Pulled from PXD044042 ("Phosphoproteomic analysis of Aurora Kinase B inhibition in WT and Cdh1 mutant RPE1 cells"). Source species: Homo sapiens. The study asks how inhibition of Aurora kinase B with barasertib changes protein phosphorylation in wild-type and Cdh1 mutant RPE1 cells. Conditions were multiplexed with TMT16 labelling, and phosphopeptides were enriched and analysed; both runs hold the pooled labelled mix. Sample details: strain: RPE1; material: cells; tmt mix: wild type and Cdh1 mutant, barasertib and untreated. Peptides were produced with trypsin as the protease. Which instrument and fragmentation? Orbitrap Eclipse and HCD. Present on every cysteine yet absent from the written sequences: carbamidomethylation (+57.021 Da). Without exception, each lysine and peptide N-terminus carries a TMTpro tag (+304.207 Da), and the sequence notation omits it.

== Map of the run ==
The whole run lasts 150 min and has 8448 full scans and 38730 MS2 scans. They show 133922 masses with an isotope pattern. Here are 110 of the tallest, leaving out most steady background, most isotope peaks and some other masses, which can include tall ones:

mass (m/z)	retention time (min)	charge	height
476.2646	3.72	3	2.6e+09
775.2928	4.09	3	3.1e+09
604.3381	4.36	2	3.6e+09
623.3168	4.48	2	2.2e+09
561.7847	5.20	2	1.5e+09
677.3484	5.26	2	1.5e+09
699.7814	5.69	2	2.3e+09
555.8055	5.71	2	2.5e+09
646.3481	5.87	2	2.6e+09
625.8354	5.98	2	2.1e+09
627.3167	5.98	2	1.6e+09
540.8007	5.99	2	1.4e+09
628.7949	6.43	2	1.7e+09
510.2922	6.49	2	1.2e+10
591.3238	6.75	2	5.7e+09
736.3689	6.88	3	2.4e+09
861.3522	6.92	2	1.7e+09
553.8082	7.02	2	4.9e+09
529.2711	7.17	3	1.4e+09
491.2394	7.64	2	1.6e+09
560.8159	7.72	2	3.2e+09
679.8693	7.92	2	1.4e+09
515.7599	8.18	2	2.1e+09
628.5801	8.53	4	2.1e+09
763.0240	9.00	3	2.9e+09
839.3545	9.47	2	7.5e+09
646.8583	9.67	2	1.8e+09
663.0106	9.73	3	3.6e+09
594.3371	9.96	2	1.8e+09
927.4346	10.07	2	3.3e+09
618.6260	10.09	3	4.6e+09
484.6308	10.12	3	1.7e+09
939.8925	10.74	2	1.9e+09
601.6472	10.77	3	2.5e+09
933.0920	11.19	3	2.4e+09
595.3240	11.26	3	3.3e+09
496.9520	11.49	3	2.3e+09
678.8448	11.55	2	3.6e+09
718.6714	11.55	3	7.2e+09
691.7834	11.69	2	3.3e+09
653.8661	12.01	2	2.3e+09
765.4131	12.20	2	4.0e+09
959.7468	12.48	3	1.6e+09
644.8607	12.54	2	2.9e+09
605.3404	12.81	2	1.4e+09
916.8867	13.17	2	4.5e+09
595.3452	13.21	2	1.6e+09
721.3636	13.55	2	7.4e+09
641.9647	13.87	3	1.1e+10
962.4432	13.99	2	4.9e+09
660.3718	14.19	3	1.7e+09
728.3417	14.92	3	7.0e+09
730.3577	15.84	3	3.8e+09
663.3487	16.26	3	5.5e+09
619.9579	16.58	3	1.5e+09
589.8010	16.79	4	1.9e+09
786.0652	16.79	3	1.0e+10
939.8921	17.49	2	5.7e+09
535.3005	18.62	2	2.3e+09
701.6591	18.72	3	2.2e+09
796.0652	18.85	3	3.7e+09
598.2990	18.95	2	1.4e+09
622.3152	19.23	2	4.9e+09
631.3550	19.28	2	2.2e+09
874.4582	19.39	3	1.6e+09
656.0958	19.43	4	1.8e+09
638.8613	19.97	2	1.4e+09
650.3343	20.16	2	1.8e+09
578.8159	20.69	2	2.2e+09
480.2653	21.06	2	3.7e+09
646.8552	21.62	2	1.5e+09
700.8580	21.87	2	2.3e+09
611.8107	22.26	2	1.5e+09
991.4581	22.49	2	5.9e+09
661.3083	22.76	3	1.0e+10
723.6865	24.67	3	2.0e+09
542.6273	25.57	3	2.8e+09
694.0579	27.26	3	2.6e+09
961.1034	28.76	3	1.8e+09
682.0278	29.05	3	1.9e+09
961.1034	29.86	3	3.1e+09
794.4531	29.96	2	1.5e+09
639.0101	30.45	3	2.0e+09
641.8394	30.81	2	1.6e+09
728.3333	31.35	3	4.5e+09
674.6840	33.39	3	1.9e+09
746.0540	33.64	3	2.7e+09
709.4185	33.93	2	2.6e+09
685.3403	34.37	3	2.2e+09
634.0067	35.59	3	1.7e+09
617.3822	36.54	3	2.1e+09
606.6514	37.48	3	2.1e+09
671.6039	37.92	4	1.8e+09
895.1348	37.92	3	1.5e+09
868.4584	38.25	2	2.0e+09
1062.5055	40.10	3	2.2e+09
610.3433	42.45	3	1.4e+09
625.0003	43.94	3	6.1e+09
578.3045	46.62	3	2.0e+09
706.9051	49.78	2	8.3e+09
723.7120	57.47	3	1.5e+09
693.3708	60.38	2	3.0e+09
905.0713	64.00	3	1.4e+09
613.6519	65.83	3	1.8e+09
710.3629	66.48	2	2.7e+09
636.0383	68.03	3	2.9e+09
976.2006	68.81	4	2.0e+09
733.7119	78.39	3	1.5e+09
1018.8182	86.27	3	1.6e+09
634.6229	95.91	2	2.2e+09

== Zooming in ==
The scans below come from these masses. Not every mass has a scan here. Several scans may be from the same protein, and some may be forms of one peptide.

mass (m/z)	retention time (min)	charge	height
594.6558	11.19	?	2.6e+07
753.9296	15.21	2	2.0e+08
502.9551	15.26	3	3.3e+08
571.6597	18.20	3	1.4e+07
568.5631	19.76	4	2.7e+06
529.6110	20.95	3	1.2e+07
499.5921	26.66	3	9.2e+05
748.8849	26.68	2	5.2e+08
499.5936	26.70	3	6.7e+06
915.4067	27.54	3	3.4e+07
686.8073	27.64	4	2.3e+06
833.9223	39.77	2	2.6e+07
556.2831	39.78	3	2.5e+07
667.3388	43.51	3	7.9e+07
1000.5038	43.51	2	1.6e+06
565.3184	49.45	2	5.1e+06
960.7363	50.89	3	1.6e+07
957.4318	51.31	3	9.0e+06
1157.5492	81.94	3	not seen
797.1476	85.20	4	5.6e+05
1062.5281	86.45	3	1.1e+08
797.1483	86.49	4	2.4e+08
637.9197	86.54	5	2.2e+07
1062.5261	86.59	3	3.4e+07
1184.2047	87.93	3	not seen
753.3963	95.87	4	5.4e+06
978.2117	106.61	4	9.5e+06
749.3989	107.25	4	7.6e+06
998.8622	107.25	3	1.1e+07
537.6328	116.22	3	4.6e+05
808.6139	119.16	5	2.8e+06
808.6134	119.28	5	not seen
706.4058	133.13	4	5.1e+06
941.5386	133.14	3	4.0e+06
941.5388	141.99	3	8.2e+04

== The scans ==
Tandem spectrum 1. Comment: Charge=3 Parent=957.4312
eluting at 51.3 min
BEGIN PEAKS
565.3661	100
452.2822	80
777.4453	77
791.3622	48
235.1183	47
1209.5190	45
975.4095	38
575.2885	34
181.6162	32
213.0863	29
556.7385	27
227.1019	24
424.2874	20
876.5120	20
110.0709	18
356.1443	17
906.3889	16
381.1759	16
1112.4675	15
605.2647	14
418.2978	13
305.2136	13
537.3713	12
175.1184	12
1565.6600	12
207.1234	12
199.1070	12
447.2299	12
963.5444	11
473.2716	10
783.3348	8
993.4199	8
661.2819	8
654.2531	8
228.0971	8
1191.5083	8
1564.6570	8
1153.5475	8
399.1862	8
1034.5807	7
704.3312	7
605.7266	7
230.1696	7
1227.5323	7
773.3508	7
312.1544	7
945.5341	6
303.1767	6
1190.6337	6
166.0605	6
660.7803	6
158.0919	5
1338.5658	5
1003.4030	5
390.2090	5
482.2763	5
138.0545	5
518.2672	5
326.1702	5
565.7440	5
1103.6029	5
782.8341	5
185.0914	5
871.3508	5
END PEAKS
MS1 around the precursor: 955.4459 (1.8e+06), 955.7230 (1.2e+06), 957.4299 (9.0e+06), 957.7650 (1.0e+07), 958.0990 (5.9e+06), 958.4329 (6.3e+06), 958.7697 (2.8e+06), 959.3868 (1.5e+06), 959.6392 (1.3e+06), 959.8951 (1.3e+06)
Proposed peptides: {"FLPDVSASSPEEPHS(+79.97)DSEGAGSGAR": "99%"}
Source protein: Reticulophagy regulator 2 (RETREG2, Q8NC44)
Assignments: immonium H = 110.07, y1-NH3+ = 158.09, y1+ = 175.12, SP internal = 185.09, PE-CO internal = 199.11, PH-CO internal = 207.12, PD internal = 213.09, PE internal = 227.10, PH internal = 235.12, y3+ = 303.18, cleaved tag = 305.21, PDV internal = 312.15, LPD internal = 326.17, PEE internal = 356.14, y4+ = 390.21, PDVS internal = 399.19, a1+ = 424.29, y5+ = 447.23, b1+ = 452.28, y6+ = 518.27, a2+ = 537.37, y12-H3PO4++ = 556.74, b2+ = 565.37, y7+ = 575.29, y13-H3PO4++ = 605.26, y12++ = 605.73, y13++ = 654.25, y8+ = 704.33, y9-H2O+ = 773.35, b4+ = 777.45, y16-H3PO4++ = 782.83, y16-H3PO4++ iso1 = 783.33, y9+ = 791.36, b5+ = 876.51, y10+ = 906.39, b6-H2O+ = 945.53, b6+ = 963.54, y11-H3PO4+ = 975.41, b7+ = 1034.58, b8-H2O+ = 1103.60, y12-H3PO4+ = 1112.47, b9-H2O+ = 1190.63, y13-H3PO4+ = 1209.52, y14-H3PO4+ = 1338.57, y16-H3PO4+ = 1564.66, y16-H3PO4+ iso1 = 1565.66

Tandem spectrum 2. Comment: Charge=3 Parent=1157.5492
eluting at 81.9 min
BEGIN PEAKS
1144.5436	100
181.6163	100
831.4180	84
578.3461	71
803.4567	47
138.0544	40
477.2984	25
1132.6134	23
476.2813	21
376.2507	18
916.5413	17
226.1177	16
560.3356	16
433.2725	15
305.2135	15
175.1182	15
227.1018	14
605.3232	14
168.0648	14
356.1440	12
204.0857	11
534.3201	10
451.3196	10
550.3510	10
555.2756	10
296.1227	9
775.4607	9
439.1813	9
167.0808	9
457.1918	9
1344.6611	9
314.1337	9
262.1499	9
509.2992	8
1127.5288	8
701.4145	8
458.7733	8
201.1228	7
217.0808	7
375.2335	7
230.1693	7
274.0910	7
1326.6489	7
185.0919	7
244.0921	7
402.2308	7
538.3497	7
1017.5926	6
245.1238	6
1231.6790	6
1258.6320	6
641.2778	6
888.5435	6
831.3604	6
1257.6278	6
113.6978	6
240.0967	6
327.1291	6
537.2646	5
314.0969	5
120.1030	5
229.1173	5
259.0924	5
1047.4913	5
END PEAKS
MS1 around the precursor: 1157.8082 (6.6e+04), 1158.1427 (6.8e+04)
Proposed peptides: {"ATTPQLTDVS(+79.97)EDLDQQSLPSEPEETLSR": "80%", "ATTPQLTDVSEDLDQQS(+79.97)LPSEPEETLSR": "20%"}
Positional isomers that this scan does not fully resolve.
Source protein: Reticulophagy regulator 2 (RETREG2, Q8NC44)
Assignments for the first candidate: PS-H2O internal = 167.08, y1+ = 175.12, PS internal = 185.09, SL internal = 201.12, TD internal = 217.08, PQ internal = 226.12, EP internal = 227.10, DL internal = 229.12, DQ internal = 244.09, y2-NH3+ = 245.12, EE internal = 259.09, y2+ = 262.15, PSE-H2O internal = 296.12, cleaved tag = 305.21, PSE internal = 314.13, EPE internal = 356.14, y3+ = 375.23, b1+ = 376.25, PEET internal = 457.19, y4+ = 476.28, b2+ = 477.30, a3+ = 550.35, PQLTD internal = 555.28, b3-H2O+ = 560.34, b3+ = 578.35, y5+ = 605.32, a5+ = 775.46, b5+ = 803.46, y7+ = 831.42, a6+ = 888.54, b6+ = 916.54, b7+ = 1017.59, y9+ = 1047.49, b8+ = 1132.61, y10+ = 1144.54, b9+ = 1231.68, y11+ = 1257.63, y11+ iso1 = 1258.63, y12-H2O+ = 1326.65, y12+ = 1344.66

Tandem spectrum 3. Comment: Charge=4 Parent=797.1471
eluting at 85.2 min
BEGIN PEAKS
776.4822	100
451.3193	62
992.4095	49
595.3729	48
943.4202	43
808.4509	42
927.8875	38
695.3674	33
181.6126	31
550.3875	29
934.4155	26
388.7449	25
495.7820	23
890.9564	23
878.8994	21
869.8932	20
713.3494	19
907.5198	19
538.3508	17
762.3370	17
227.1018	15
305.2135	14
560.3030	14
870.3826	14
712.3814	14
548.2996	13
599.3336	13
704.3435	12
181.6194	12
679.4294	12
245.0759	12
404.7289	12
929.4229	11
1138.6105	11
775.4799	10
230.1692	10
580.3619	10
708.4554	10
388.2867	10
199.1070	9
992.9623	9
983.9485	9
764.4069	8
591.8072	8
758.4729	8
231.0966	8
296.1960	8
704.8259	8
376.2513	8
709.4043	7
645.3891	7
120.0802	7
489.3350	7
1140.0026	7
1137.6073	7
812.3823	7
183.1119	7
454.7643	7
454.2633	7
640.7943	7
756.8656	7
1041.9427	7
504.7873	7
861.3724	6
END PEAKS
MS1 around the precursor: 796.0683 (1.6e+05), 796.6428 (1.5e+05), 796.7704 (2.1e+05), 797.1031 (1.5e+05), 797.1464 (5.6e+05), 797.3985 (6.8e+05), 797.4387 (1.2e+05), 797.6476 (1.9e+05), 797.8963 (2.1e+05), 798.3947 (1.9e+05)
Proposed peptides: {"ALS(+79.97)SLHGDDQDSEDEVLTIPEVK": "50%", "ALSS(+79.97)LHGDDQDSEDEVLTIPEVK": "45%"}
Positional isomers that this scan does not fully resolve.
Source protein: Cation-independent mannose-6-phosphate receptor (IGF2R, P11717)
Assignments for the first candidate: PE-CO internal = 199.11, PE internal = 227.10, ED internal = 245.08, cleaved tag = 305.21, b1+ = 376.25, y4++ = 388.74, y1+ = 451.32, b2+ = 489.34, y2+ = 550.39, b9-H3PO4++ = 591.81, b9++ = 640.79, b4-H3PO4+ = 645.39, y3+ = 679.43, b10++ = 704.83, b11-H3PO4++ = 713.35, b12-H3PO4++ = 756.87, b5-H3PO4+ = 758.47, b11++ = 762.34, y4+ = 776.48, b13-H2O++ = 861.37, b13++ = 870.38, b14-H3PO4++ = 878.90, b14++ = 927.89, b15-H3PO4++ = 943.42, b15++ = 992.41, b16-H3PO4++ = 992.96, b16++ = 1041.94, b18-H2O++ = 1140.00
Apparently also in the isolation window: GADFLVTEVENGGSLGSK, 3+, precursor 796.77. Ions: y2+ = 538.35, b3+ = 548.30, y3+ = 595.37, b4+ = 695.37, y4+ = 708.46, b5+ = 808.45, b6+ = 907.52, b8+ = 1137.61

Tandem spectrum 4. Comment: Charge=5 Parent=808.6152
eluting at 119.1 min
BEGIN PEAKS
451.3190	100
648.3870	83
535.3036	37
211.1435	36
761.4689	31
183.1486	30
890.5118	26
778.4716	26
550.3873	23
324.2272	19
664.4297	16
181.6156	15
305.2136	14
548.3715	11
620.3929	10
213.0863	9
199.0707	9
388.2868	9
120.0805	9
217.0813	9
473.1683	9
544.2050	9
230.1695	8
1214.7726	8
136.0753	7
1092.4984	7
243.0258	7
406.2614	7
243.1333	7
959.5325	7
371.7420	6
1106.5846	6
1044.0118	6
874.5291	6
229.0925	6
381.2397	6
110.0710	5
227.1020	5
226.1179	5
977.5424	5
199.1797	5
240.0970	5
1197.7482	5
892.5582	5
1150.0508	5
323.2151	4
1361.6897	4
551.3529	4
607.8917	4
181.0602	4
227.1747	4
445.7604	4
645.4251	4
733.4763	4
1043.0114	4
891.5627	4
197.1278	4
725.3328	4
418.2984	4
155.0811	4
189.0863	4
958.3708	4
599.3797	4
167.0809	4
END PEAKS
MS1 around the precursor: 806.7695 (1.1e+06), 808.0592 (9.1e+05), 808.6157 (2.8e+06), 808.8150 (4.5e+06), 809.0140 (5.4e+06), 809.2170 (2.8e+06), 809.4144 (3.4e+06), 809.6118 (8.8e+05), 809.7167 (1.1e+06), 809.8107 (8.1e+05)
Proposed peptides: {"TELLESEQGS(+79.97)PNVHNYPDMEAVPLLLNNVK": "90%"}
Source protein: Krueppel-like factor 12 (KLF12, Q9Y4X4)
Assignments: immonium H = 110.07, immonium Y = 136.08, PL-CO internal = 183.15, ES-CO internal = 189.09, VP internal = 197.13, ES-H2O internal = 199.07, LL-CO internal = 199.18, PL internal = 211.14, PD internal = 213.09, ES internal = 217.08, LL internal = 227.17, NN internal = 229.09, EL internal = 243.13, cleaved tag = 305.21, PLL internal = 324.23, b1+ = 406.26, y1+ = 451.32, PDME internal = 473.17, b2+ = 535.30, PDMEA internal = 544.21, y2+ = 550.39, PLLLN internal = 551.35, y8-NH3++ = 599.38, y8++ = 607.89, a3+ = 620.39, b3+ = 648.39, y3+ = 664.43, PNVHNY internal = 725.33, a4+ = 733.48, b4+ = 761.47, y4+ = 778.47, y5-NH3+ = 874.53, b5+ = 890.51, y5+ = 891.56, y5+ iso1 = 892.56, b6-H2O+ = 959.53, b6+ = 977.54, b16-H3PO4++ = 1043.01, b7+ = 1106.58, y8-NH3+ = 1197.75, y8+ = 1214.77

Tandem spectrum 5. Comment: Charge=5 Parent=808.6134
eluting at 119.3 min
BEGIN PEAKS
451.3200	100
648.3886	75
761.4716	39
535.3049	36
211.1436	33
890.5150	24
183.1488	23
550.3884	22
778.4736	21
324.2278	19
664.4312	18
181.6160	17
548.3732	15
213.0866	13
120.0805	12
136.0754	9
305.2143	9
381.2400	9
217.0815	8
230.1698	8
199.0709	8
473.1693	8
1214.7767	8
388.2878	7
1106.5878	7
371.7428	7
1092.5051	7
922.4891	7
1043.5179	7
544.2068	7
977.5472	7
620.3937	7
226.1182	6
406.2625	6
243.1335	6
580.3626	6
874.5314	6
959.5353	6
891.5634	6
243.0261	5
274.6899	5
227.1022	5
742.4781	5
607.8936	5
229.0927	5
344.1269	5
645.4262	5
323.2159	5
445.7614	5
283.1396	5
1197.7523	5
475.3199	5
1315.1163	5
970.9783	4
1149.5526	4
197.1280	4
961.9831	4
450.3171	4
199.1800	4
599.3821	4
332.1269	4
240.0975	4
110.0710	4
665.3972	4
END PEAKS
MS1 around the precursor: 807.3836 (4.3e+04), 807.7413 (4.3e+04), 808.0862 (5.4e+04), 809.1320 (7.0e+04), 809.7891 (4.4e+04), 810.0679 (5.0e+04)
Same precursor as scan 4 and at about the same time. Shared peaks include scan 4's b7+, y1+, y2+, y3+, y4+, y5+, y8+ and y8++.
Proposed peptides: {"TELLESEQGS(+79.97)PNVHNYPDMEAVPLLLNNVK": "80%", "TELLESEQGSPNVHNY(+79.97)PDMEAVPLLLNNVK": "5%"}
Positional isomers that this scan does not fully resolve.
Source protein: Krueppel-like factor 12 (KLF12, Q9Y4X4)
Assignments for the first candidate: immonium H = 110.07, immonium Y = 136.08, PL-CO internal = 183.15, VP internal = 197.13, ES-H2O internal = 199.07, PL internal = 211.14, PD internal = 213.09, ES internal = 217.08, NN internal = 229.09, EL internal = 243.13, cleaved tag = 305.21, PLL internal = 324.23, MEA internal = 332.13, PDM internal = 344.13, b1+ = 406.26, y1+ = 451.32, PDME internal = 473.17, b2+ = 535.30, PDMEA internal = 544.21, y2+ = 550.39, y8-NH3++ = 599.38, y8++ = 607.89, a3+ = 620.39, b3+ = 648.39, y3+ = 664.43, PLLLNN internal = 665.40, b4+ = 761.47, y4+ = 778.47, y5-NH3+ = 874.53, b5+ = 890.52, y5+ = 891.56, b6-H2O+ = 959.54, b6+ = 977.55, b7+ = 1106.59, y8-NH3+ = 1197.75, y8+ = 1214.78

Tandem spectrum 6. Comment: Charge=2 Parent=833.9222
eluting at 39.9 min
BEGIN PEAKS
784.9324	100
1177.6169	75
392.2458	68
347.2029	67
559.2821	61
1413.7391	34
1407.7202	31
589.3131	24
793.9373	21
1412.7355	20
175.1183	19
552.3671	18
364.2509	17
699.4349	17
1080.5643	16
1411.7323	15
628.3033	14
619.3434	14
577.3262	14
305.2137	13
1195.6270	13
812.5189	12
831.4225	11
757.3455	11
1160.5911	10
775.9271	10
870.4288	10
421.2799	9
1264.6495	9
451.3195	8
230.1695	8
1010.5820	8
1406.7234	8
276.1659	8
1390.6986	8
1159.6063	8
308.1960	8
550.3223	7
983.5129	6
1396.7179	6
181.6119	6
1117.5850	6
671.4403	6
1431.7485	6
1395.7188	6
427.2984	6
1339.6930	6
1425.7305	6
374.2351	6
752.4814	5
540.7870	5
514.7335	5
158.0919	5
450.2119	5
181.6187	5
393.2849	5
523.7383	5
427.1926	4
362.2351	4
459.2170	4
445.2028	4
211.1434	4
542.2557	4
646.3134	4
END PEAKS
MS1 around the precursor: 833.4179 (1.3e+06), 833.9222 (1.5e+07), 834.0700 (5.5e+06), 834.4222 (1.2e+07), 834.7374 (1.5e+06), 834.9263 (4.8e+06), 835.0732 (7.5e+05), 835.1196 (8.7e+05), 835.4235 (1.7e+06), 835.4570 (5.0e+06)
Proposed peptides: {"SPPLLES(+79.97)PDATR": "99%"}
Source protein: Sorting nexin-17 (SNX17, Q15036)
Assignments: y1-NH3+ = 158.09, y1+ = 175.12, PL internal = 211.14, y2+ = 276.17, cleaved tag = 305.21, PPL internal = 308.20, y3+ = 347.20, a1+ = 364.25, b1+ = 392.25, PPLL internal = 421.28, y4-NH3+ = 445.20, y10-H3PO4++ = 540.79, y5-NH3+ = 542.26, PPLLE internal = 550.32, y5+ = 559.28, y11-H3PO4++ = 589.31, y6-H3PO4+ = 628.30, a4+ = 671.44, b4+ = 699.43, y7-H3PO4+ = 757.35, prec-H3PO4++ = 784.93, b5+ = 812.52, y8-H3PO4+ = 870.43, y9-H3PO4+ = 983.51, b7-H3PO4+ = 1010.58, y10-H3PO4+ = 1080.56, y11-H3PO4+ = 1177.62

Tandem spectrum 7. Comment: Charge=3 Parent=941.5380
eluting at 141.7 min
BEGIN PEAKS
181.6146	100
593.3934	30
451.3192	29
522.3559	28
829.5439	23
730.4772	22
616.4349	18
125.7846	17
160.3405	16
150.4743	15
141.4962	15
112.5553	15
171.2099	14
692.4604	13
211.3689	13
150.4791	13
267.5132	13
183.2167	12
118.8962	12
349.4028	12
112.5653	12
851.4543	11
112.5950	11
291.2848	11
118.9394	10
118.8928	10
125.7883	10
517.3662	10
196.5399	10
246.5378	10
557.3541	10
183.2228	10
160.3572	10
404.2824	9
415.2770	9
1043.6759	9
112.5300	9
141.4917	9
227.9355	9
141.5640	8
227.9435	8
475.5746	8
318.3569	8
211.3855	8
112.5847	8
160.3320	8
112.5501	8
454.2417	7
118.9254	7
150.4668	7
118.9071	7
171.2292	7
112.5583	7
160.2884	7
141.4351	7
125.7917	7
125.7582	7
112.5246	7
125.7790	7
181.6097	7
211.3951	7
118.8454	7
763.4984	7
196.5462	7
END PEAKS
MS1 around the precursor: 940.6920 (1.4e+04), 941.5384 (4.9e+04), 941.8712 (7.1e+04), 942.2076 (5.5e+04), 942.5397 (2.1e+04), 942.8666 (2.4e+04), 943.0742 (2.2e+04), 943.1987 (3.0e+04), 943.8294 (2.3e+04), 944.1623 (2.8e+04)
Proposed peptides: {"VLVNVLTSDQTEDVLEAVAAK": "99%"}
Source protein: Sorting nexin-17 (SNX17, Q15036)
Assignments: b1+ = 404.28, y1+ = 451.32, b2+ = 517.37, y2+ = 522.36, y3+ = 593.39, b3+ = 616.43, y4+ = 692.46, b4+ = 730.48, y5+ = 763.50, b5+ = 829.54, b7+ = 1043.68

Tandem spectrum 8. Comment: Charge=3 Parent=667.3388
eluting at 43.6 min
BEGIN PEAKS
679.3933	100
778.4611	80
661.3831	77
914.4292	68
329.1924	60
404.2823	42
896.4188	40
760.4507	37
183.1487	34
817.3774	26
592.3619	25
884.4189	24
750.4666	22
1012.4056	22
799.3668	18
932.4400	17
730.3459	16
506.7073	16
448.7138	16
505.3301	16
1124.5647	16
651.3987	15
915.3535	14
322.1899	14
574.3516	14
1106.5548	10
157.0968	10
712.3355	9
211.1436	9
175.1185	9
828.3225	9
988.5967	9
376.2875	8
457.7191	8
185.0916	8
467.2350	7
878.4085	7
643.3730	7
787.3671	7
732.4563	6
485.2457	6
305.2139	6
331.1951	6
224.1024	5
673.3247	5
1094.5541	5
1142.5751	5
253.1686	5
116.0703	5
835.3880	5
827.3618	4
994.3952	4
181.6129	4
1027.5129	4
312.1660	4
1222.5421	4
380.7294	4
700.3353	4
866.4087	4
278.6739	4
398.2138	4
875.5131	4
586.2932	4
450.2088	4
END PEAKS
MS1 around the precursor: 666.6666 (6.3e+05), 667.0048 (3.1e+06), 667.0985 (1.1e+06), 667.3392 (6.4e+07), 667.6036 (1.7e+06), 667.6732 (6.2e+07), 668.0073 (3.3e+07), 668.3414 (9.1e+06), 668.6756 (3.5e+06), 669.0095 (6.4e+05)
Proposed peptides: {"VTSSVPLPSGSTSS(+79.97)PGR": "95%"}
Source protein: Sorting nexin-17 (SNX17, Q15036)
Assignments: PS-CO internal = 157.10, y1+ = 175.12, PL-CO internal = 183.15, PS internal = 185.09, PL internal = 211.14, cleaved tag = 305.21, y3-NH3+ = 312.17, y3+ = 329.19, a1+ = 376.29, y4-H3PO4+ = 398.21, b1+ = 404.28, y10-H3PO4++ = 457.72, y5-H3PO4+ = 485.25, b2+ = 505.33, y10++ = 506.71, b3-H2O+ = 574.35, y6-H3PO4+ = 586.29, b3+ = 592.36, a4+ = 651.40, b4-H2O+ = 661.38, y7-H3PO4+ = 673.32, b4+ = 679.39, y8-H3PO4+ = 730.35, a5+ = 750.47, b5-H2O+ = 760.45, b5+ = 778.46, y9-H3PO4+ = 817.38, y8+ = 828.32, b6+ = 875.51, y10-H3PO4+ = 914.43, y9+ = 915.35, b7+ = 988.60, y10-H2O+ = 994.40, y10+ = 1012.41, y11-H3PO4+ = 1027.51, y12-H3PO4+ = 1124.56, y12+ = 1222.54

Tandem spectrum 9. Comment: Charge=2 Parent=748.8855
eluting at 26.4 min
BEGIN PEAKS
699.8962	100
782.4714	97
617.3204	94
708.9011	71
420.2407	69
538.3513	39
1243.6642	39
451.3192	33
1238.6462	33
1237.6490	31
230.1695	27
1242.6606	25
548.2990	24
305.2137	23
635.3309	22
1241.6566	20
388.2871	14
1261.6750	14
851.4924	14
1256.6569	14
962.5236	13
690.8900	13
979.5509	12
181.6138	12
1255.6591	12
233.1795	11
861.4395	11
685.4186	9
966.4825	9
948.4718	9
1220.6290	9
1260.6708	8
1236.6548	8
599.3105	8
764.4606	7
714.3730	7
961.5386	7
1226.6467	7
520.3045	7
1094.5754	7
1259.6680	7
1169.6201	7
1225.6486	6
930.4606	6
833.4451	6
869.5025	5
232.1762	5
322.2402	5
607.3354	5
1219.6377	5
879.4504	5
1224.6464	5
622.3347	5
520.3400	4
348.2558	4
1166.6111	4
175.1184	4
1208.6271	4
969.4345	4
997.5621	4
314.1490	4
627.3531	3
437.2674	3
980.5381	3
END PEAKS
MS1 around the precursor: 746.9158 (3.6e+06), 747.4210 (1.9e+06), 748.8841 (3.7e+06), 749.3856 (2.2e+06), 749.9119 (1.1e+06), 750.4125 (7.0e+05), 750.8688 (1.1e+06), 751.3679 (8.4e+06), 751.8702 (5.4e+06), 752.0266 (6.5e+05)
Proposed peptides: {"DQS(+79.97)PFSK": "99%"}
Source protein: Peptidyl-prolyl cis-trans isomerase G (PPIG, Q13427)
Assignments: cleaved tag = 305.21, b1+ = 420.24, y1+ = 451.32, a2+ = 520.30, y2-H2O+ = 520.34, y2+ = 538.35, b2+ = 548.30, b3-H3PO4+ = 617.32, y3+ = 685.42, prec-H3PO4++ = 699.90, b4-H3PO4+ = 714.37, y4-H2O+ = 764.46, y4+ = 782.47, y5-H3PO4+ = 851.49, b5-H3PO4+ = 861.44, b6-H3PO4+ = 948.47, y6-H3PO4+ = 979.55

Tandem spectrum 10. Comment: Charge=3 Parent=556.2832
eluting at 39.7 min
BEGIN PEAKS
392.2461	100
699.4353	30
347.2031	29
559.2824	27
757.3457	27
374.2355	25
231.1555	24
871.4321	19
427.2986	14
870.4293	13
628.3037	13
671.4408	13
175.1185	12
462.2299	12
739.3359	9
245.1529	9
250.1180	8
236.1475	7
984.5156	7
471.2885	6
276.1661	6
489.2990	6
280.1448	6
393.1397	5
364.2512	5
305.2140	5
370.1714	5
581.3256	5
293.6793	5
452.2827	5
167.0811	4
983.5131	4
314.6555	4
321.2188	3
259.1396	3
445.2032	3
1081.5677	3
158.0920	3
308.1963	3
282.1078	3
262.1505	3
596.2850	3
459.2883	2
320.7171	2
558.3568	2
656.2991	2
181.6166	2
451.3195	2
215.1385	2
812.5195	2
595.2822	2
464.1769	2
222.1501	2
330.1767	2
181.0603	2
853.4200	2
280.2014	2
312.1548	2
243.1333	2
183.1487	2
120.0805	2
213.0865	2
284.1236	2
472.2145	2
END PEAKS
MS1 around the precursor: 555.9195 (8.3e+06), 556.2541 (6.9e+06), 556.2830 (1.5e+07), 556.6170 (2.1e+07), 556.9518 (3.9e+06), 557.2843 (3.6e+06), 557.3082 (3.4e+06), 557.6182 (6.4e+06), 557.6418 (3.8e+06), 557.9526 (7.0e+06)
The same neutral mass as scan 6, at another charge and at about the same time. Shared peaks include scan 6's b1+, b4+, b5+, y1+, y2+, y3+ and y5+.
Proposed peptides: {"SPPLLES(+79.97)PDATR": "99%"}
Source protein: Sorting nexin-17 (SNX17, Q15036)
Assignments: y1-NH3+ = 158.09, y1+ = 175.12, PD internal = 213.09, LE-CO internal = 215.14, LE internal = 243.13, y2-NH3+ = 259.14, y2+ = 276.17, y5++ = 280.14, PDA internal = 284.12, cleaved tag = 305.21, PPL internal = 308.20, y6-H3PO4++ = 314.66, y3-NH3+ = 330.18, y3+ = 347.20, a1+ = 364.25, b1+ = 392.25, y4-NH3+ = 445.20, y4+ = 462.23, b2-H2O+ = 471.29, b2+ = 489.30, a3+ = 558.36, y5+ = 559.28, y6-H3PO4+ = 628.30, a4+ = 671.44, b4+ = 699.44, y7-H3PO4+ = 757.35, b5+ = 812.52, y8-H3PO4+ = 870.43, y9-H3PO4+ = 983.51

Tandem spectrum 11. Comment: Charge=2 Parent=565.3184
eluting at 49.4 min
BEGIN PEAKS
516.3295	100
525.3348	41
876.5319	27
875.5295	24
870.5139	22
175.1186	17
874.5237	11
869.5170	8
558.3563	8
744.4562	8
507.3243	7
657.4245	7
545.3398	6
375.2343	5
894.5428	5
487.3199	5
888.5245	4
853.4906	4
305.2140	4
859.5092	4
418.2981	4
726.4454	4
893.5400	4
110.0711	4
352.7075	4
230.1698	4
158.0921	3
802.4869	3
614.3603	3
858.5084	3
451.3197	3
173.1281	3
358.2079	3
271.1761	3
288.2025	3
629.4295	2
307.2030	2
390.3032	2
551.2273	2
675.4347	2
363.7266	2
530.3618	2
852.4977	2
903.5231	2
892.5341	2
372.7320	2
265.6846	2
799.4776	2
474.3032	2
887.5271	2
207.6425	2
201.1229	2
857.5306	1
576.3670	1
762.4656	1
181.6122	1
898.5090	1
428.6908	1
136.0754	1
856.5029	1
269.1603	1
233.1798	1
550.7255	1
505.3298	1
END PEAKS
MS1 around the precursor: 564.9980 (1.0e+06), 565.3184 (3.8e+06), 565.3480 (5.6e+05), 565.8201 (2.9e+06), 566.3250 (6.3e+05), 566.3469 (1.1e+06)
Proposed peptides: {"LS(+79.97)AVSLR": "99%"}
Source protein: Sorting nexin-17 (SNX17, Q15036)
Assignments: y1-NH3+ = 158.09, SL-CO internal = 173.13, y1+ = 175.12, SL internal = 201.12, y2-NH3+ = 271.18, y2+ = 288.20, cleaved tag = 305.21, y3-NH3+ = 358.21, y3+ = 375.23, a1+ = 390.30, b1+ = 418.30, y4+ = 474.30, b2-H3PO4+ = 487.32, prec-H3PO4++ = 516.33, y5+ = 545.34, b3-H3PO4+ = 558.36, y6-H3PO4+ = 614.36, b4-H3PO4+ = 657.42, b5-H3PO4+ = 744.46

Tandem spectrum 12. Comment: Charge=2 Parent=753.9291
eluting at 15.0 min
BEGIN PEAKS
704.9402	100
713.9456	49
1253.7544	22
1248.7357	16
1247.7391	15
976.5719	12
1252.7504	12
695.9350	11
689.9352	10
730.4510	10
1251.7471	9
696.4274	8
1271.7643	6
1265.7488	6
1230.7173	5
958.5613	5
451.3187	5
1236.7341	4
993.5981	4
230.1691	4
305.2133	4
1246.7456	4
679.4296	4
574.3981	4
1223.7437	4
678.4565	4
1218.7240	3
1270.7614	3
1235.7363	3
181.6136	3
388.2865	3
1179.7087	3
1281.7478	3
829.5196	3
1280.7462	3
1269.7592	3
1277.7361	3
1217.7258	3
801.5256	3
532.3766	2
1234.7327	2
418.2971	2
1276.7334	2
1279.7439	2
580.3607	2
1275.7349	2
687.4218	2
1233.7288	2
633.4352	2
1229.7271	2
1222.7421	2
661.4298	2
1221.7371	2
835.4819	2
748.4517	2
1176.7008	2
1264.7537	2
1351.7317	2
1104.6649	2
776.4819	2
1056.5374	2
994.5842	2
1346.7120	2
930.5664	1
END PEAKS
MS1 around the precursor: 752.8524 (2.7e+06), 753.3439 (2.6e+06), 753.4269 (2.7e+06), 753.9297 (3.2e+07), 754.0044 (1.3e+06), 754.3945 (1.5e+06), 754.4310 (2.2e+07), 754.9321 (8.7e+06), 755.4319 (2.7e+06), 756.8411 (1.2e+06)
Proposed peptides: {"IRSS(+79.97)VEK": "95%"}
Source protein: Peptidyl-prolyl cis-trans isomerase G (PPIG, Q13427)
Assignments: cleaved tag = 305.21, b1+ = 418.30, y1+ = 451.32, b2+ = 574.40, y2+ = 580.36, a3+ = 633.44, b3+ = 661.43, y3+ = 679.43, prec-H3PO4++ = 704.94, b4-H3PO4+ = 730.45, y4-H3PO4+ = 748.45, b5-H3PO4+ = 829.52, y5-H3PO4+ = 835.48, b6-H3PO4+ = 958.56, b6+ = 1056.54

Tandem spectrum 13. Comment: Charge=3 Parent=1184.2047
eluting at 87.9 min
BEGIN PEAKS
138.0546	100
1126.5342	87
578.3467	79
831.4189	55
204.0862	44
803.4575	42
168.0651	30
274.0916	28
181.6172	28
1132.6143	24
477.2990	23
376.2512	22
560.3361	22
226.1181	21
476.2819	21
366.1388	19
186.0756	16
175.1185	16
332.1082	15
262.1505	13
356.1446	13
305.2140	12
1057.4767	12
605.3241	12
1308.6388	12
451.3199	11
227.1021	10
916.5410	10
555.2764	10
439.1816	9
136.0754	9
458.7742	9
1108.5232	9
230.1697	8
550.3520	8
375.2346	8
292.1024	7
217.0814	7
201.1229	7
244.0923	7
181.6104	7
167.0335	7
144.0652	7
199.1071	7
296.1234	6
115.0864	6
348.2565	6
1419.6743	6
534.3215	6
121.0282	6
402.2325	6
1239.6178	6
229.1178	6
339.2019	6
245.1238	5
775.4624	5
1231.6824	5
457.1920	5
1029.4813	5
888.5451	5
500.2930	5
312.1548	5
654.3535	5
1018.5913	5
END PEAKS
Proposed peptides: {"ATTPQLTDVSEDLDQQS(+79.97)LPS(+79.97)EPEETLSR": "65%", "ATTPQLTDVS(+79.97)EDLDQQSLPS(+79.97)EPEETLSR": "35%"}
Positional isomers that this scan does not fully resolve.
Source protein: Reticulophagy regulator 2 (RETREG2, Q8NC44)
Assignments for the first candidate: y1+ = 175.12, TP internal = 199.11, LS internal = 201.12, TD internal = 217.08, PQ internal = 226.12, EP internal = 227.10, DL internal = 229.12, DQ internal = 244.09, y2-NH3+ = 245.12, y2+ = 262.15, cleaved tag = 305.21, SED internal = 332.11, PQL internal = 339.20, a1+ = 348.26, EPE internal = 356.14, y3+ = 375.23, b1+ = 376.25, PEET internal = 457.19, y4+ = 476.28, b2+ = 477.30, a3+ = 550.35, PQLTD internal = 555.28, b3-H2O+ = 560.34, b3+ = 578.35, y5+ = 605.32, a5+ = 775.46, b5+ = 803.46, y7+ = 831.42, a6+ = 888.55, b6+ = 916.54, y9-H3PO4+ = 1029.48, y10-H3PO4+ = 1126.53, b8+ = 1132.61, b9+ = 1231.68, y11-H3PO4+ = 1239.62

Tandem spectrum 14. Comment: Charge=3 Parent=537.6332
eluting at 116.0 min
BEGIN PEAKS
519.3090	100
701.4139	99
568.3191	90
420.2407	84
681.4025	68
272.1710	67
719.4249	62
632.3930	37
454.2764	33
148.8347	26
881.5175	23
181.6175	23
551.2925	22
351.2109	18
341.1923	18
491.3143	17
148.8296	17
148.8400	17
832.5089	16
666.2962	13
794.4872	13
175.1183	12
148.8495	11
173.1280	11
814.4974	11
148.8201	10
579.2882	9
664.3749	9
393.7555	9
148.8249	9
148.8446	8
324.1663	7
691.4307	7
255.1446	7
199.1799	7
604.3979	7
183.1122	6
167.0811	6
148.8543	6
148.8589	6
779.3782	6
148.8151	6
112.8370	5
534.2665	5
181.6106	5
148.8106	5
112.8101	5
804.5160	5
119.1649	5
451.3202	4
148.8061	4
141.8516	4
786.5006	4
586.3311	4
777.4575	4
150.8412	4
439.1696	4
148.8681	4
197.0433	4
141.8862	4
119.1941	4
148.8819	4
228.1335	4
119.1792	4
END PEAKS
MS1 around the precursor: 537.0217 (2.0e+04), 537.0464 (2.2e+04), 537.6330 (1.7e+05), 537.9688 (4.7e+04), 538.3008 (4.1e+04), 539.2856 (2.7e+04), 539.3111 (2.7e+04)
Proposed peptides: {"DVLSLLNLS(+79.97)PR": "99%"}
Source protein: Tetratricopeptide repeat protein 28 (TTC28, Q96AY4)
Assignments: y1+ = 175.12, LN internal = 228.13, y2-NH3+ = 255.14, y2+ = 272.17, y3-H3PO4+ = 341.19, b1+ = 420.24, y3+ = 439.17, y4-H3PO4+ = 454.28, a2+ = 491.31, b2+ = 519.31, y5-H3PO4+ = 568.32, a3+ = 604.40, b3+ = 632.39, y5+ = 666.30, y6-H3PO4+ = 681.40, a4+ = 691.43, b4-H2O+ = 701.41, b4+ = 719.42, y6+ = 779.38, y7-H3PO4+ = 794.49, a5+ = 804.52, b5-H2O+ = 814.50, b5+ = 832.51, y8-H3PO4+ = 881.52

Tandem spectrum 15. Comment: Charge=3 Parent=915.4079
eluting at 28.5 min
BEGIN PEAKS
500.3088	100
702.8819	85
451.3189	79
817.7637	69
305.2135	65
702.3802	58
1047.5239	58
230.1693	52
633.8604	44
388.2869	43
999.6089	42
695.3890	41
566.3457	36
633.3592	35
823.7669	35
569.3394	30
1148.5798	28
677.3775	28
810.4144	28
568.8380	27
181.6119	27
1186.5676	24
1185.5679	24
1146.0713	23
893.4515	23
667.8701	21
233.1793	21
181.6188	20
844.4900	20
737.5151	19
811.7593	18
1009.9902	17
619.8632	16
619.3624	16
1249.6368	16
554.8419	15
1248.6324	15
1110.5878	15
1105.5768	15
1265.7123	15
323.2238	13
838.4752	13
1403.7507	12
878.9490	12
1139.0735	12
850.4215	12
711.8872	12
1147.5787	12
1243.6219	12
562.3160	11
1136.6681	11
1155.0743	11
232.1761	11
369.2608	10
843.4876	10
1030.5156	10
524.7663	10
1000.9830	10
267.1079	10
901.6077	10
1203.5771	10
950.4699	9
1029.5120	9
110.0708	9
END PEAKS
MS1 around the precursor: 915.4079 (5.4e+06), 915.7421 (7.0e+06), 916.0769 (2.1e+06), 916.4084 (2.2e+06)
Proposed peptides: {"KFDHES(+79.97)S(+79.97)PGT(+79.97)DEDK": "99%"}
Source protein: Peptidyl-prolyl cis-trans isomerase G (PPIG, Q13427)
Assignments: immonium H = 110.07, cleaved tag = 305.21, b1++ = 369.26, y1+ = 451.32, b3++ = 500.31, y2+ = 566.35, b4++ = 568.84, b4++ iso1 = 569.34, b5++ = 633.36, b5++ iso1 = 633.86, b6-H3PO4++ = 667.87, y3-H2O+ = 677.38, y3+ = 695.39, b1+ = 737.52, y4+ = 810.41, y5-H3PO4+ = 893.45, y6-H3PO4+ = 950.47, b3+ = 999.61, y7-H3PO4+ = 1047.52, b4+ = 1136.67, b5+ = 1265.71

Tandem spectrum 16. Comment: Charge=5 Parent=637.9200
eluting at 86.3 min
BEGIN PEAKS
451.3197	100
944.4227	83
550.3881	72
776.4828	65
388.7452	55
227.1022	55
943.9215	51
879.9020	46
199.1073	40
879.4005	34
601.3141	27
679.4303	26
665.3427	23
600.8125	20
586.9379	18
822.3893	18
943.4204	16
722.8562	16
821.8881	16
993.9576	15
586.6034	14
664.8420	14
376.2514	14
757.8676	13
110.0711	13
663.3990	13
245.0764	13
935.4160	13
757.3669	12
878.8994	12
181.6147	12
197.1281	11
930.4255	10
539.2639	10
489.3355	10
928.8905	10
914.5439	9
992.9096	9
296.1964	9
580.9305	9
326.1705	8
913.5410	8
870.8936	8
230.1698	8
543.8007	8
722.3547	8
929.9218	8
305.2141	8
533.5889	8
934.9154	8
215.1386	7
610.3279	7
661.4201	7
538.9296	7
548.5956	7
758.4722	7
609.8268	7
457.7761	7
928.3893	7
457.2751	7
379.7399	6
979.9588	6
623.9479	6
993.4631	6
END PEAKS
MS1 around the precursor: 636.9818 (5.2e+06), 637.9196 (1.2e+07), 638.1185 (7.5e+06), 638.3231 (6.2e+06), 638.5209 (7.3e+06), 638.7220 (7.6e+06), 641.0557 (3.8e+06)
Proposed peptides: {"ALSSLHGDDQDS(+79.97)EDEVLTIPEVK": "98%"}
Source protein: Cation-independent mannose-6-phosphate receptor (IGF2R, P11717)
Assignments: immonium H = 110.07, cleaved tag = 305.21, PEV internal = 326.17, b1+ = 376.25, y4-H2O++ = 379.74, y4++ = 388.75, y1+ = 451.32, b6++ = 457.28, b6++ iso1 = 457.78, b2+ = 489.34, y2+ = 550.39, b9++ = 600.81, b9++ iso1 = 601.31, y3-H2O+ = 661.42, b4+ = 663.40, b10++ = 664.84, b10++ iso1 = 665.34, y3+ = 679.43, b11++ = 722.35, b5-H2O+ = 758.47, b5+ = 776.48, b14-H3PO4++ = 878.90, b6+ = 913.54, b6+ iso1 = 914.54, b15-H3PO4++ = 943.42

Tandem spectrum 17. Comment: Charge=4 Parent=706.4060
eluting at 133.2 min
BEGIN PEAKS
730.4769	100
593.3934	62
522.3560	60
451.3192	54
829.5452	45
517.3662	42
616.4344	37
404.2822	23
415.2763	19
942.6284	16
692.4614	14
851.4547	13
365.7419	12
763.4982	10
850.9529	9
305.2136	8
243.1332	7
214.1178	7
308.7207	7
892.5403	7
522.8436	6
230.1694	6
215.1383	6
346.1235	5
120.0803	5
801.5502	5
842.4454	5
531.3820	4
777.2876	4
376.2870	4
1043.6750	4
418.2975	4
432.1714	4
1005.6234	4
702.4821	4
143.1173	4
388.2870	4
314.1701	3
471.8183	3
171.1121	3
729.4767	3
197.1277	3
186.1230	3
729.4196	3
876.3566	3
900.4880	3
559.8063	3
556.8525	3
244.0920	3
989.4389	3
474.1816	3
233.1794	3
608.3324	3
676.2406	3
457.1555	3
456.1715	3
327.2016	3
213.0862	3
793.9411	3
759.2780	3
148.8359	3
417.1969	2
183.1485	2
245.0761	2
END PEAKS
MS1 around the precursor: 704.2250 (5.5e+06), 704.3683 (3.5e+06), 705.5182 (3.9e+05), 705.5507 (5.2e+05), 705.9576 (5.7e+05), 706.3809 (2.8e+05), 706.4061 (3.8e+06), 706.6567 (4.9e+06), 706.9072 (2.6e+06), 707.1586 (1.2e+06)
The same neutral mass as scan 7, at another charge, but 8 min earlier. Recurring here: that scan's b4+, b5+, b7+, y1+, y2+, y3+, y4+ and y5+.
Proposed peptides: {"VLVNVLTSDQTEDVLEAVAAK": "99%"}
Source protein: Sorting nexin-17 (SNX17, Q15036)
Assignments: AV-CO internal = 143.12, AV internal = 171.11, VN-CO internal = 186.12, LT-H2O internal = 197.13, VN internal = 214.12, LT internal = 215.14, LE internal = 243.13, DQ internal = 244.09, ED internal = 245.08, cleaved tag = 305.21, LEA internal = 314.17, LVN internal = 327.20, TED internal = 346.12, a1+ = 376.29, b1+ = 404.28, LTSD internal = 417.20, TSDQ internal = 432.17, y1+ = 451.32, DQTE internal = 474.18, b2+ = 517.37, y2+ = 522.36, y3+ = 593.39, b3+ = 616.43, y4+ = 692.46, a4+ = 702.48, b4+ = 730.48, y5+ = 763.50, a5+ = 801.55, b5+ = 829.55, y6+ = 892.54, b6+ = 942.63, y7+ = 1005.62, b7+ = 1043.68

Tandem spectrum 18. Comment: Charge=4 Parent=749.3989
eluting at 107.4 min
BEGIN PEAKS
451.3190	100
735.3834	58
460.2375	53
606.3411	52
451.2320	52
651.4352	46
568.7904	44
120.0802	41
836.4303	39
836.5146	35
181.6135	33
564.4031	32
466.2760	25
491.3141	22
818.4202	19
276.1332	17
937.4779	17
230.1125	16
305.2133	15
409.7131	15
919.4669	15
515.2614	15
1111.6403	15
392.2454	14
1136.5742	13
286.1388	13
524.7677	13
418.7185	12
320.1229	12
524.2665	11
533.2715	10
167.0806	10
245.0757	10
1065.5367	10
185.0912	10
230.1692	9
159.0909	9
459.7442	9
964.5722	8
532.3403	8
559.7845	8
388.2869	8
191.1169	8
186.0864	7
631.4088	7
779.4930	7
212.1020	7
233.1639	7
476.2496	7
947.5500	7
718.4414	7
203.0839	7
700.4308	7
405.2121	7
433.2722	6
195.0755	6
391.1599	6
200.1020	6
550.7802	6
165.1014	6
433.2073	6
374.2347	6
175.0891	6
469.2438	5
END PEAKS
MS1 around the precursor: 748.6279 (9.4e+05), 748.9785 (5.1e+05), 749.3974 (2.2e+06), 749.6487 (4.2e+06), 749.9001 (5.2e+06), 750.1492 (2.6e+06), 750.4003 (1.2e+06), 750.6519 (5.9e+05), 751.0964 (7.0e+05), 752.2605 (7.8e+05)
Proposed peptides: {"SVDETTQAMAFDGIIFQGQSLK": "99%"}
Source protein: Splicing factor U2AF 65 kDa subunit (U2AF2, P26368)
Assignments: immonium F = 120.08, AM-CO internal = 175.09, QG internal = 186.09, QA internal = 200.10, AM internal = 203.08, TQ-H2O internal = 212.10, TQ internal = 230.11, DE internal = 245.08, FQ internal = 276.13, DGI internal = 286.14, cleaved tag = 305.21, FDG internal = 320.12, AFDG internal = 391.16, b1+ = 392.25, FDGI internal = 433.21, y1+ = 451.32, b2+ = 491.31, y2+ = 564.40, b3+ = 606.34, y3+ = 651.44, b4+ = 735.38, y4+ = 779.49, b5-H2O+ = 818.42, b5+ = 836.43, y5+ = 836.51, b6-H2O+ = 919.47, b6+ = 937.48, y6-NH3+ = 947.55, y6+ = 964.57, b7+ = 1065.54, y7+ = 1111.64, b8+ = 1136.57

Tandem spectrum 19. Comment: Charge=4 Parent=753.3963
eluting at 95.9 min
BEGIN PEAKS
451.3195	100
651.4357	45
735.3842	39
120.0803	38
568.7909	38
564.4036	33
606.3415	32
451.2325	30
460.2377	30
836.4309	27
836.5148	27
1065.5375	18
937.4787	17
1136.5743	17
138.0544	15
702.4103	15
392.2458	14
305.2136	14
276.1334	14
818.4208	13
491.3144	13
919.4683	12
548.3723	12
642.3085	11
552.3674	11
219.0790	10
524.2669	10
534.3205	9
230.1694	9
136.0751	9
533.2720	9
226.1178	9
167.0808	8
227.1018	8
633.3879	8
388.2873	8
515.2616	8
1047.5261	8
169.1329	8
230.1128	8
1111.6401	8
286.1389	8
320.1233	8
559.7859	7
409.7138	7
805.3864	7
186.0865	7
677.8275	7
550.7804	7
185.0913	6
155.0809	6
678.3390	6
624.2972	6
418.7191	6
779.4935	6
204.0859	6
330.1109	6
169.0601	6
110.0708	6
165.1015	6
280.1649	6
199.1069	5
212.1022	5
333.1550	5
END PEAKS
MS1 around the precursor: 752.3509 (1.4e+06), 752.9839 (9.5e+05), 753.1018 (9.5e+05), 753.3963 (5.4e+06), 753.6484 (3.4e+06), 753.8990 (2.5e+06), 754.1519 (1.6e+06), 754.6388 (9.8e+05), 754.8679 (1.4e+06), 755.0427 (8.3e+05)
Against scan 18, the neutral mass is about 15.99 Da heavier. The peaks in common include scan 18's b7+, b8+, y1+, y2+, y3+, y4+, y5+ and y7+.
Proposed peptides: {"SVDETTQAM(+15.99)AFDGIIFQGQSLK": "99%"}
Source protein: Splicing factor U2AF 65 kDa subunit (U2AF2, P26368)
Assignments: immonium F = 120.08, QG internal = 186.09, TQ-H2O internal = 212.10, AM(+15.99) internal = 219.08, TQ internal = 230.11, FQ internal = 276.13, DGI internal = 286.14, cleaved tag = 305.21, FDG internal = 320.12, FQG internal = 333.16, b1+ = 392.25, y1+ = 451.32, b2+ = 491.31, y2+ = 564.40, b3+ = 606.34, y3+ = 651.44, b4+ = 735.38, y4+ = 779.49, b5-H2O+ = 818.42, b5+ = 836.43, y5+ = 836.51, b6-H2O+ = 919.47, b6+ = 937.48, b7-H2O+ = 1047.53, b7+ = 1065.54, y7+ = 1111.64, b8+ = 1136.57

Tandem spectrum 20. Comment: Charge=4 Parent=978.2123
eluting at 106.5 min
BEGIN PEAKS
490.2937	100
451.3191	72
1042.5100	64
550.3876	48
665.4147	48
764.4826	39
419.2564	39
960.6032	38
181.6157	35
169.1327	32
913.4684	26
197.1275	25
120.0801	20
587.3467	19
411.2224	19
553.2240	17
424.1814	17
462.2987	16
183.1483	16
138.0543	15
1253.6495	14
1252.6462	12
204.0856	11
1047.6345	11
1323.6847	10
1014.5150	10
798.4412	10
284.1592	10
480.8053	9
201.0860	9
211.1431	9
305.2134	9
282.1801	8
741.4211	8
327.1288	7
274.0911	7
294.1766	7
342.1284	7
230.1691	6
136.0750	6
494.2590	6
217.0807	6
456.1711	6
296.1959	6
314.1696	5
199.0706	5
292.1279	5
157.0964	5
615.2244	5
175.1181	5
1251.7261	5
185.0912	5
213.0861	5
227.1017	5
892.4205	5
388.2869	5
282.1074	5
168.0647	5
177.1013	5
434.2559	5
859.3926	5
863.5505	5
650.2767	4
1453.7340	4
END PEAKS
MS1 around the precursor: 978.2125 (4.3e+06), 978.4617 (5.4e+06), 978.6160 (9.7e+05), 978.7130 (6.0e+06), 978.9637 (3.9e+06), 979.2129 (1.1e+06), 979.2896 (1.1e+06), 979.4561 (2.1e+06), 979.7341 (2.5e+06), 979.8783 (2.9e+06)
Proposed peptides: {"NAPPGGDEPLAETES(+79.97)ES(+79.97)EAELAGFSPVVDVK": "40%", "NAPPGGDEPLAET(+79.97)ES(+79.97)ESEAELAGFSPVVDVK": "30%", "NAPPGGDEPLAET(+79.97)ESES(+79.97)EAELAGFSPVVDVK": "25%"}
Positional isomers that this scan does not fully resolve.
Source protein: Reticulophagy regulator 2 (RETREG2, Q8NC44)
Assignments for the first candidate: immonium F = 120.08, SP-CO internal = 157.10, PV-CO internal = 169.13, PL-CO internal = 183.15, SP internal = 185.09, PV internal = 197.13, AE internal = 201.09, PL internal = 211.14, EP internal = 227.10, PLA internal = 282.18, SPV internal = 284.16, GFS internal = 292.13, PVV internal = 296.20, cleaved tag = 305.21, LAE internal = 314.17, PGGD internal = 327.13, DEP internal = 342.13, EPLA internal = 411.22, b1+ = 419.26, PPGGD internal = 424.18, y1+ = 451.32, PGGDE internal = 456.17, a2+ = 462.30, y6++ = 480.81, b2+ = 490.29, y2+ = 550.39, PPGGDE internal = 553.22, b3+ = 587.35, y3+ = 665.41, b5+ = 741.42, y4+ = 764.48, b6+ = 798.44, y5+ = 863.55, b7+ = 913.47, y6+ = 960.60, a8+ = 1014.52, b8+ = 1042.51, y7+ = 1047.63, y9+ = 1251.73, b10+ = 1252.65, b10+ iso1 = 1253.65, b11+ = 1323.68

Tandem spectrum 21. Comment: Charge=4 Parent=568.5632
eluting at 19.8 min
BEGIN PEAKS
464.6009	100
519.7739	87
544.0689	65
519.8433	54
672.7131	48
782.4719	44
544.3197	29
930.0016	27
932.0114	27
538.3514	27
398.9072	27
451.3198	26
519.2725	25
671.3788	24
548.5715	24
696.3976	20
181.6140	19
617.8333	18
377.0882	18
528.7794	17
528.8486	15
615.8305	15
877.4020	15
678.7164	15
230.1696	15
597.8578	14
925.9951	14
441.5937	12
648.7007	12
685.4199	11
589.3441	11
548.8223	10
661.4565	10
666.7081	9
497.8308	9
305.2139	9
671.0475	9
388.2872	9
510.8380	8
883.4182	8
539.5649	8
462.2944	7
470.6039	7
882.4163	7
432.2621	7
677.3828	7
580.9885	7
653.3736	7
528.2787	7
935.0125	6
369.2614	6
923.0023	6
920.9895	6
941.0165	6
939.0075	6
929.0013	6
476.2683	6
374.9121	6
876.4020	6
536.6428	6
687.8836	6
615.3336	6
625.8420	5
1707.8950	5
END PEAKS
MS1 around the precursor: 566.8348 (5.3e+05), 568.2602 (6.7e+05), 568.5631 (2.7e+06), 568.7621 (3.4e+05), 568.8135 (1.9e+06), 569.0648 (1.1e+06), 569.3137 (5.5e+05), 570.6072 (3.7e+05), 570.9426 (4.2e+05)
Against scan 9, the neutral mass is about 774.47 Da heavier. Shared peaks include that scan's y1+, y2+, y3+ and y4+.
Proposed peptides: {"KADRDQS(+79.97)PFSK": "99%"}
Source protein: Peptidyl-prolyl cis-trans isomerase G (PPIG, Q13427)
Assignments: cleaved tag = 305.21, b1++ = 369.26, b5+++ = 398.91, b6+++ = 441.59, y1+ = 451.32, b3++ = 462.29, y2+ = 538.35, prec-H3PO4++++ = 544.07, prec-H3PO4++++ iso1 = 544.32, b5-NH3++ = 589.34, b5++ = 597.86, y8-H3PO4++ = 625.84, b6-NH3++ = 653.37, y3+ = 685.42, b7-H3PO4++ = 696.40, y4+ = 782.47

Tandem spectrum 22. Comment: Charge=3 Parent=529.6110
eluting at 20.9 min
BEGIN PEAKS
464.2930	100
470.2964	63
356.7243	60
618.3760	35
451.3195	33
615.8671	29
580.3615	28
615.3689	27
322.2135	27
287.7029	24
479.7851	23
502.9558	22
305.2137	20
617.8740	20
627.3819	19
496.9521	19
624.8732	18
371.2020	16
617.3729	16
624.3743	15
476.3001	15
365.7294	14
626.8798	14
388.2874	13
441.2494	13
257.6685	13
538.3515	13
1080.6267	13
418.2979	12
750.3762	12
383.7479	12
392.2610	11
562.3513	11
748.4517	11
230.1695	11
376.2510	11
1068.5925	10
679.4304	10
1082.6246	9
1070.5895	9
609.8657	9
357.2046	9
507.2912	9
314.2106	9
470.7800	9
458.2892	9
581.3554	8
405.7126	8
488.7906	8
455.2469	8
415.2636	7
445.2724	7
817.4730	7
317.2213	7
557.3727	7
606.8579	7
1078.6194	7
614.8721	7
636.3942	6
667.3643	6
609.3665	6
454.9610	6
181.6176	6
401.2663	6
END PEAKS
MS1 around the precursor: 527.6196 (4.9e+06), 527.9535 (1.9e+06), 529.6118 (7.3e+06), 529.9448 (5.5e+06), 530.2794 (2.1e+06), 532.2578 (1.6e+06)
Relative to scan 12, this peptide measures about 79.97 Da heavier. Recurring here: scan 12's b1+, y1+, y2+ and y3+.
Proposed peptides: {"IRS(+79.97)S(+79.97)VEK": "99%"}
Source protein: Peptidyl-prolyl cis-trans isomerase G (PPIG, Q13427)
Assignments: b2++ = 287.70, cleaved tag = 305.21, b3-H3PO4++ = 322.21, b3++ = 371.20, b4-H3PO4++ = 405.71, b1+ = 418.30, y1+ = 451.32, b5-H3PO4++ = 455.25, prec-H3PO4+++ = 496.95, b2-NH3+ = 557.37, y2-H2O+ = 562.35, y2+ = 580.36, y3+ = 679.43, y4-H3PO4+ = 748.45

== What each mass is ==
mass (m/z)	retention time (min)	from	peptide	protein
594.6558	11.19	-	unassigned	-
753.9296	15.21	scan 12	IRSS(+79.97)VEK	PPIG
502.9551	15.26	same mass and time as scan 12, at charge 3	IRSS(+79.97)VEK	PPIG
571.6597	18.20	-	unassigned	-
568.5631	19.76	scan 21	KADRDQS(+79.97)PFSK	PPIG
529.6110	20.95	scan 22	IRS(+79.97)S(+79.97)VEK	PPIG
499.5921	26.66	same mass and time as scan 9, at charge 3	DQS(+79.97)PFSK	PPIG
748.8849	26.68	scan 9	DQS(+79.97)PFSK	PPIG
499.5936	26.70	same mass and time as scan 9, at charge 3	DQS(+79.97)PFSK	PPIG
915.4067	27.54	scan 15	KFDHES(+79.97)S(+79.97)PGT(+79.97)DEDK	PPIG
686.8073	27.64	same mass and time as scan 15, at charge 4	KFDHES(+79.97)S(+79.97)PGT(+79.97)DEDK	PPIG
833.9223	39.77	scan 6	SPPLLES(+79.97)PDATR	SNX17
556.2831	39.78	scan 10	SPPLLES(+79.97)PDATR	SNX17
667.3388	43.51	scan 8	VTSSVPLPSGSTSS(+79.97)PGR	SNX17
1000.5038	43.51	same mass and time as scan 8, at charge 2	VTSSVPLPSGSTSS(+79.97)PGR	SNX17
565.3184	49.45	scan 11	LS(+79.97)AVSLR	SNX17
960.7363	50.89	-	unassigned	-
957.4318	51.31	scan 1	FLPDVSASSPEEPHS(+79.97)DSEGAGSGAR	RETREG2
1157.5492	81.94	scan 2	ATTPQLTDVS(+79.97)EDLDQQSLPSEPEETLSR (site uncertain)	RETREG2
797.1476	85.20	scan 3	ALS(+79.97)SLHGDDQDSEDEVLTIPEVK (site uncertain)	IGF2R
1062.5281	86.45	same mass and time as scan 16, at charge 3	ALSSLHGDDQDS(+79.97)EDEVLTIPEVK	IGF2R
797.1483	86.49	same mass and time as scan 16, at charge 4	ALSSLHGDDQDS(+79.97)EDEVLTIPEVK	IGF2R
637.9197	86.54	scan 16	ALSSLHGDDQDS(+79.97)EDEVLTIPEVK	IGF2R
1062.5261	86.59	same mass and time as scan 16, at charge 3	ALSSLHGDDQDS(+79.97)EDEVLTIPEVK	IGF2R
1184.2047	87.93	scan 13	ATTPQLTDVSEDLDQQS(+79.97)LPS(+79.97)EPEETLSR (site uncertain)	RETREG2
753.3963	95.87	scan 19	SVDETTQAM(+15.99)AFDGIIFQGQSLK	U2AF2
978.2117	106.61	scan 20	NAPPGGDEPLAETES(+79.97)ES(+79.97)EAELAGFSPVVDVK (site uncertain)	RETREG2
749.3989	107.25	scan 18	SVDETTQAMAFDGIIFQGQSLK	U2AF2
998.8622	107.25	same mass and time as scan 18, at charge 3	SVDETTQAMAFDGIIFQGQSLK	U2AF2
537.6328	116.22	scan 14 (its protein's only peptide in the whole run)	DVLSLLNLS(+79.97)PR	TTC28 (rests on one peptide)
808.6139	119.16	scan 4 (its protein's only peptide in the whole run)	TELLESEQGS(+79.97)PNVHNYPDMEAVPLLLNNVK	KLF12 (rests on one peptide)
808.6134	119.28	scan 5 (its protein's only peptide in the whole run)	TELLESEQGS(+79.97)PNVHNYPDMEAVPLLLNNVK (site uncertain)	KLF12 (rests on one peptide)
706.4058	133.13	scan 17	VLVNVLTSDQTEDVLEAVAAK	SNX17
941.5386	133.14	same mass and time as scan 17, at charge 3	VLVNVLTSDQTEDVLEAVAAK	SNX17
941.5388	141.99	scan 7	VLVNVLTSDQTEDVLEAVAAK	SNX17

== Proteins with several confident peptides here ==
- Scans 1, 2, 13 and 20: 3 peptides of Reticulophagy regulator 2 (RETREG2, Q8NC44). These scans cover residues 124-148, 267-297 and 328-355 of its 543 residues.
- Scans 6, 7, 8, 10, 11 and 17: 4 peptides of Sorting nexin-17 (SNX17, Q15036). These scans cover residues 129-149, 323-339, 415-426 and 436-442 of its 470 residues.
- Scans 9, 12, 15, 21 and 22: 4 peptides of Peptidyl-prolyl cis-trans isomerase G (PPIG, Q13427). These scans cover residues 681-691, 714-720 and 739-752 of its 754 residues.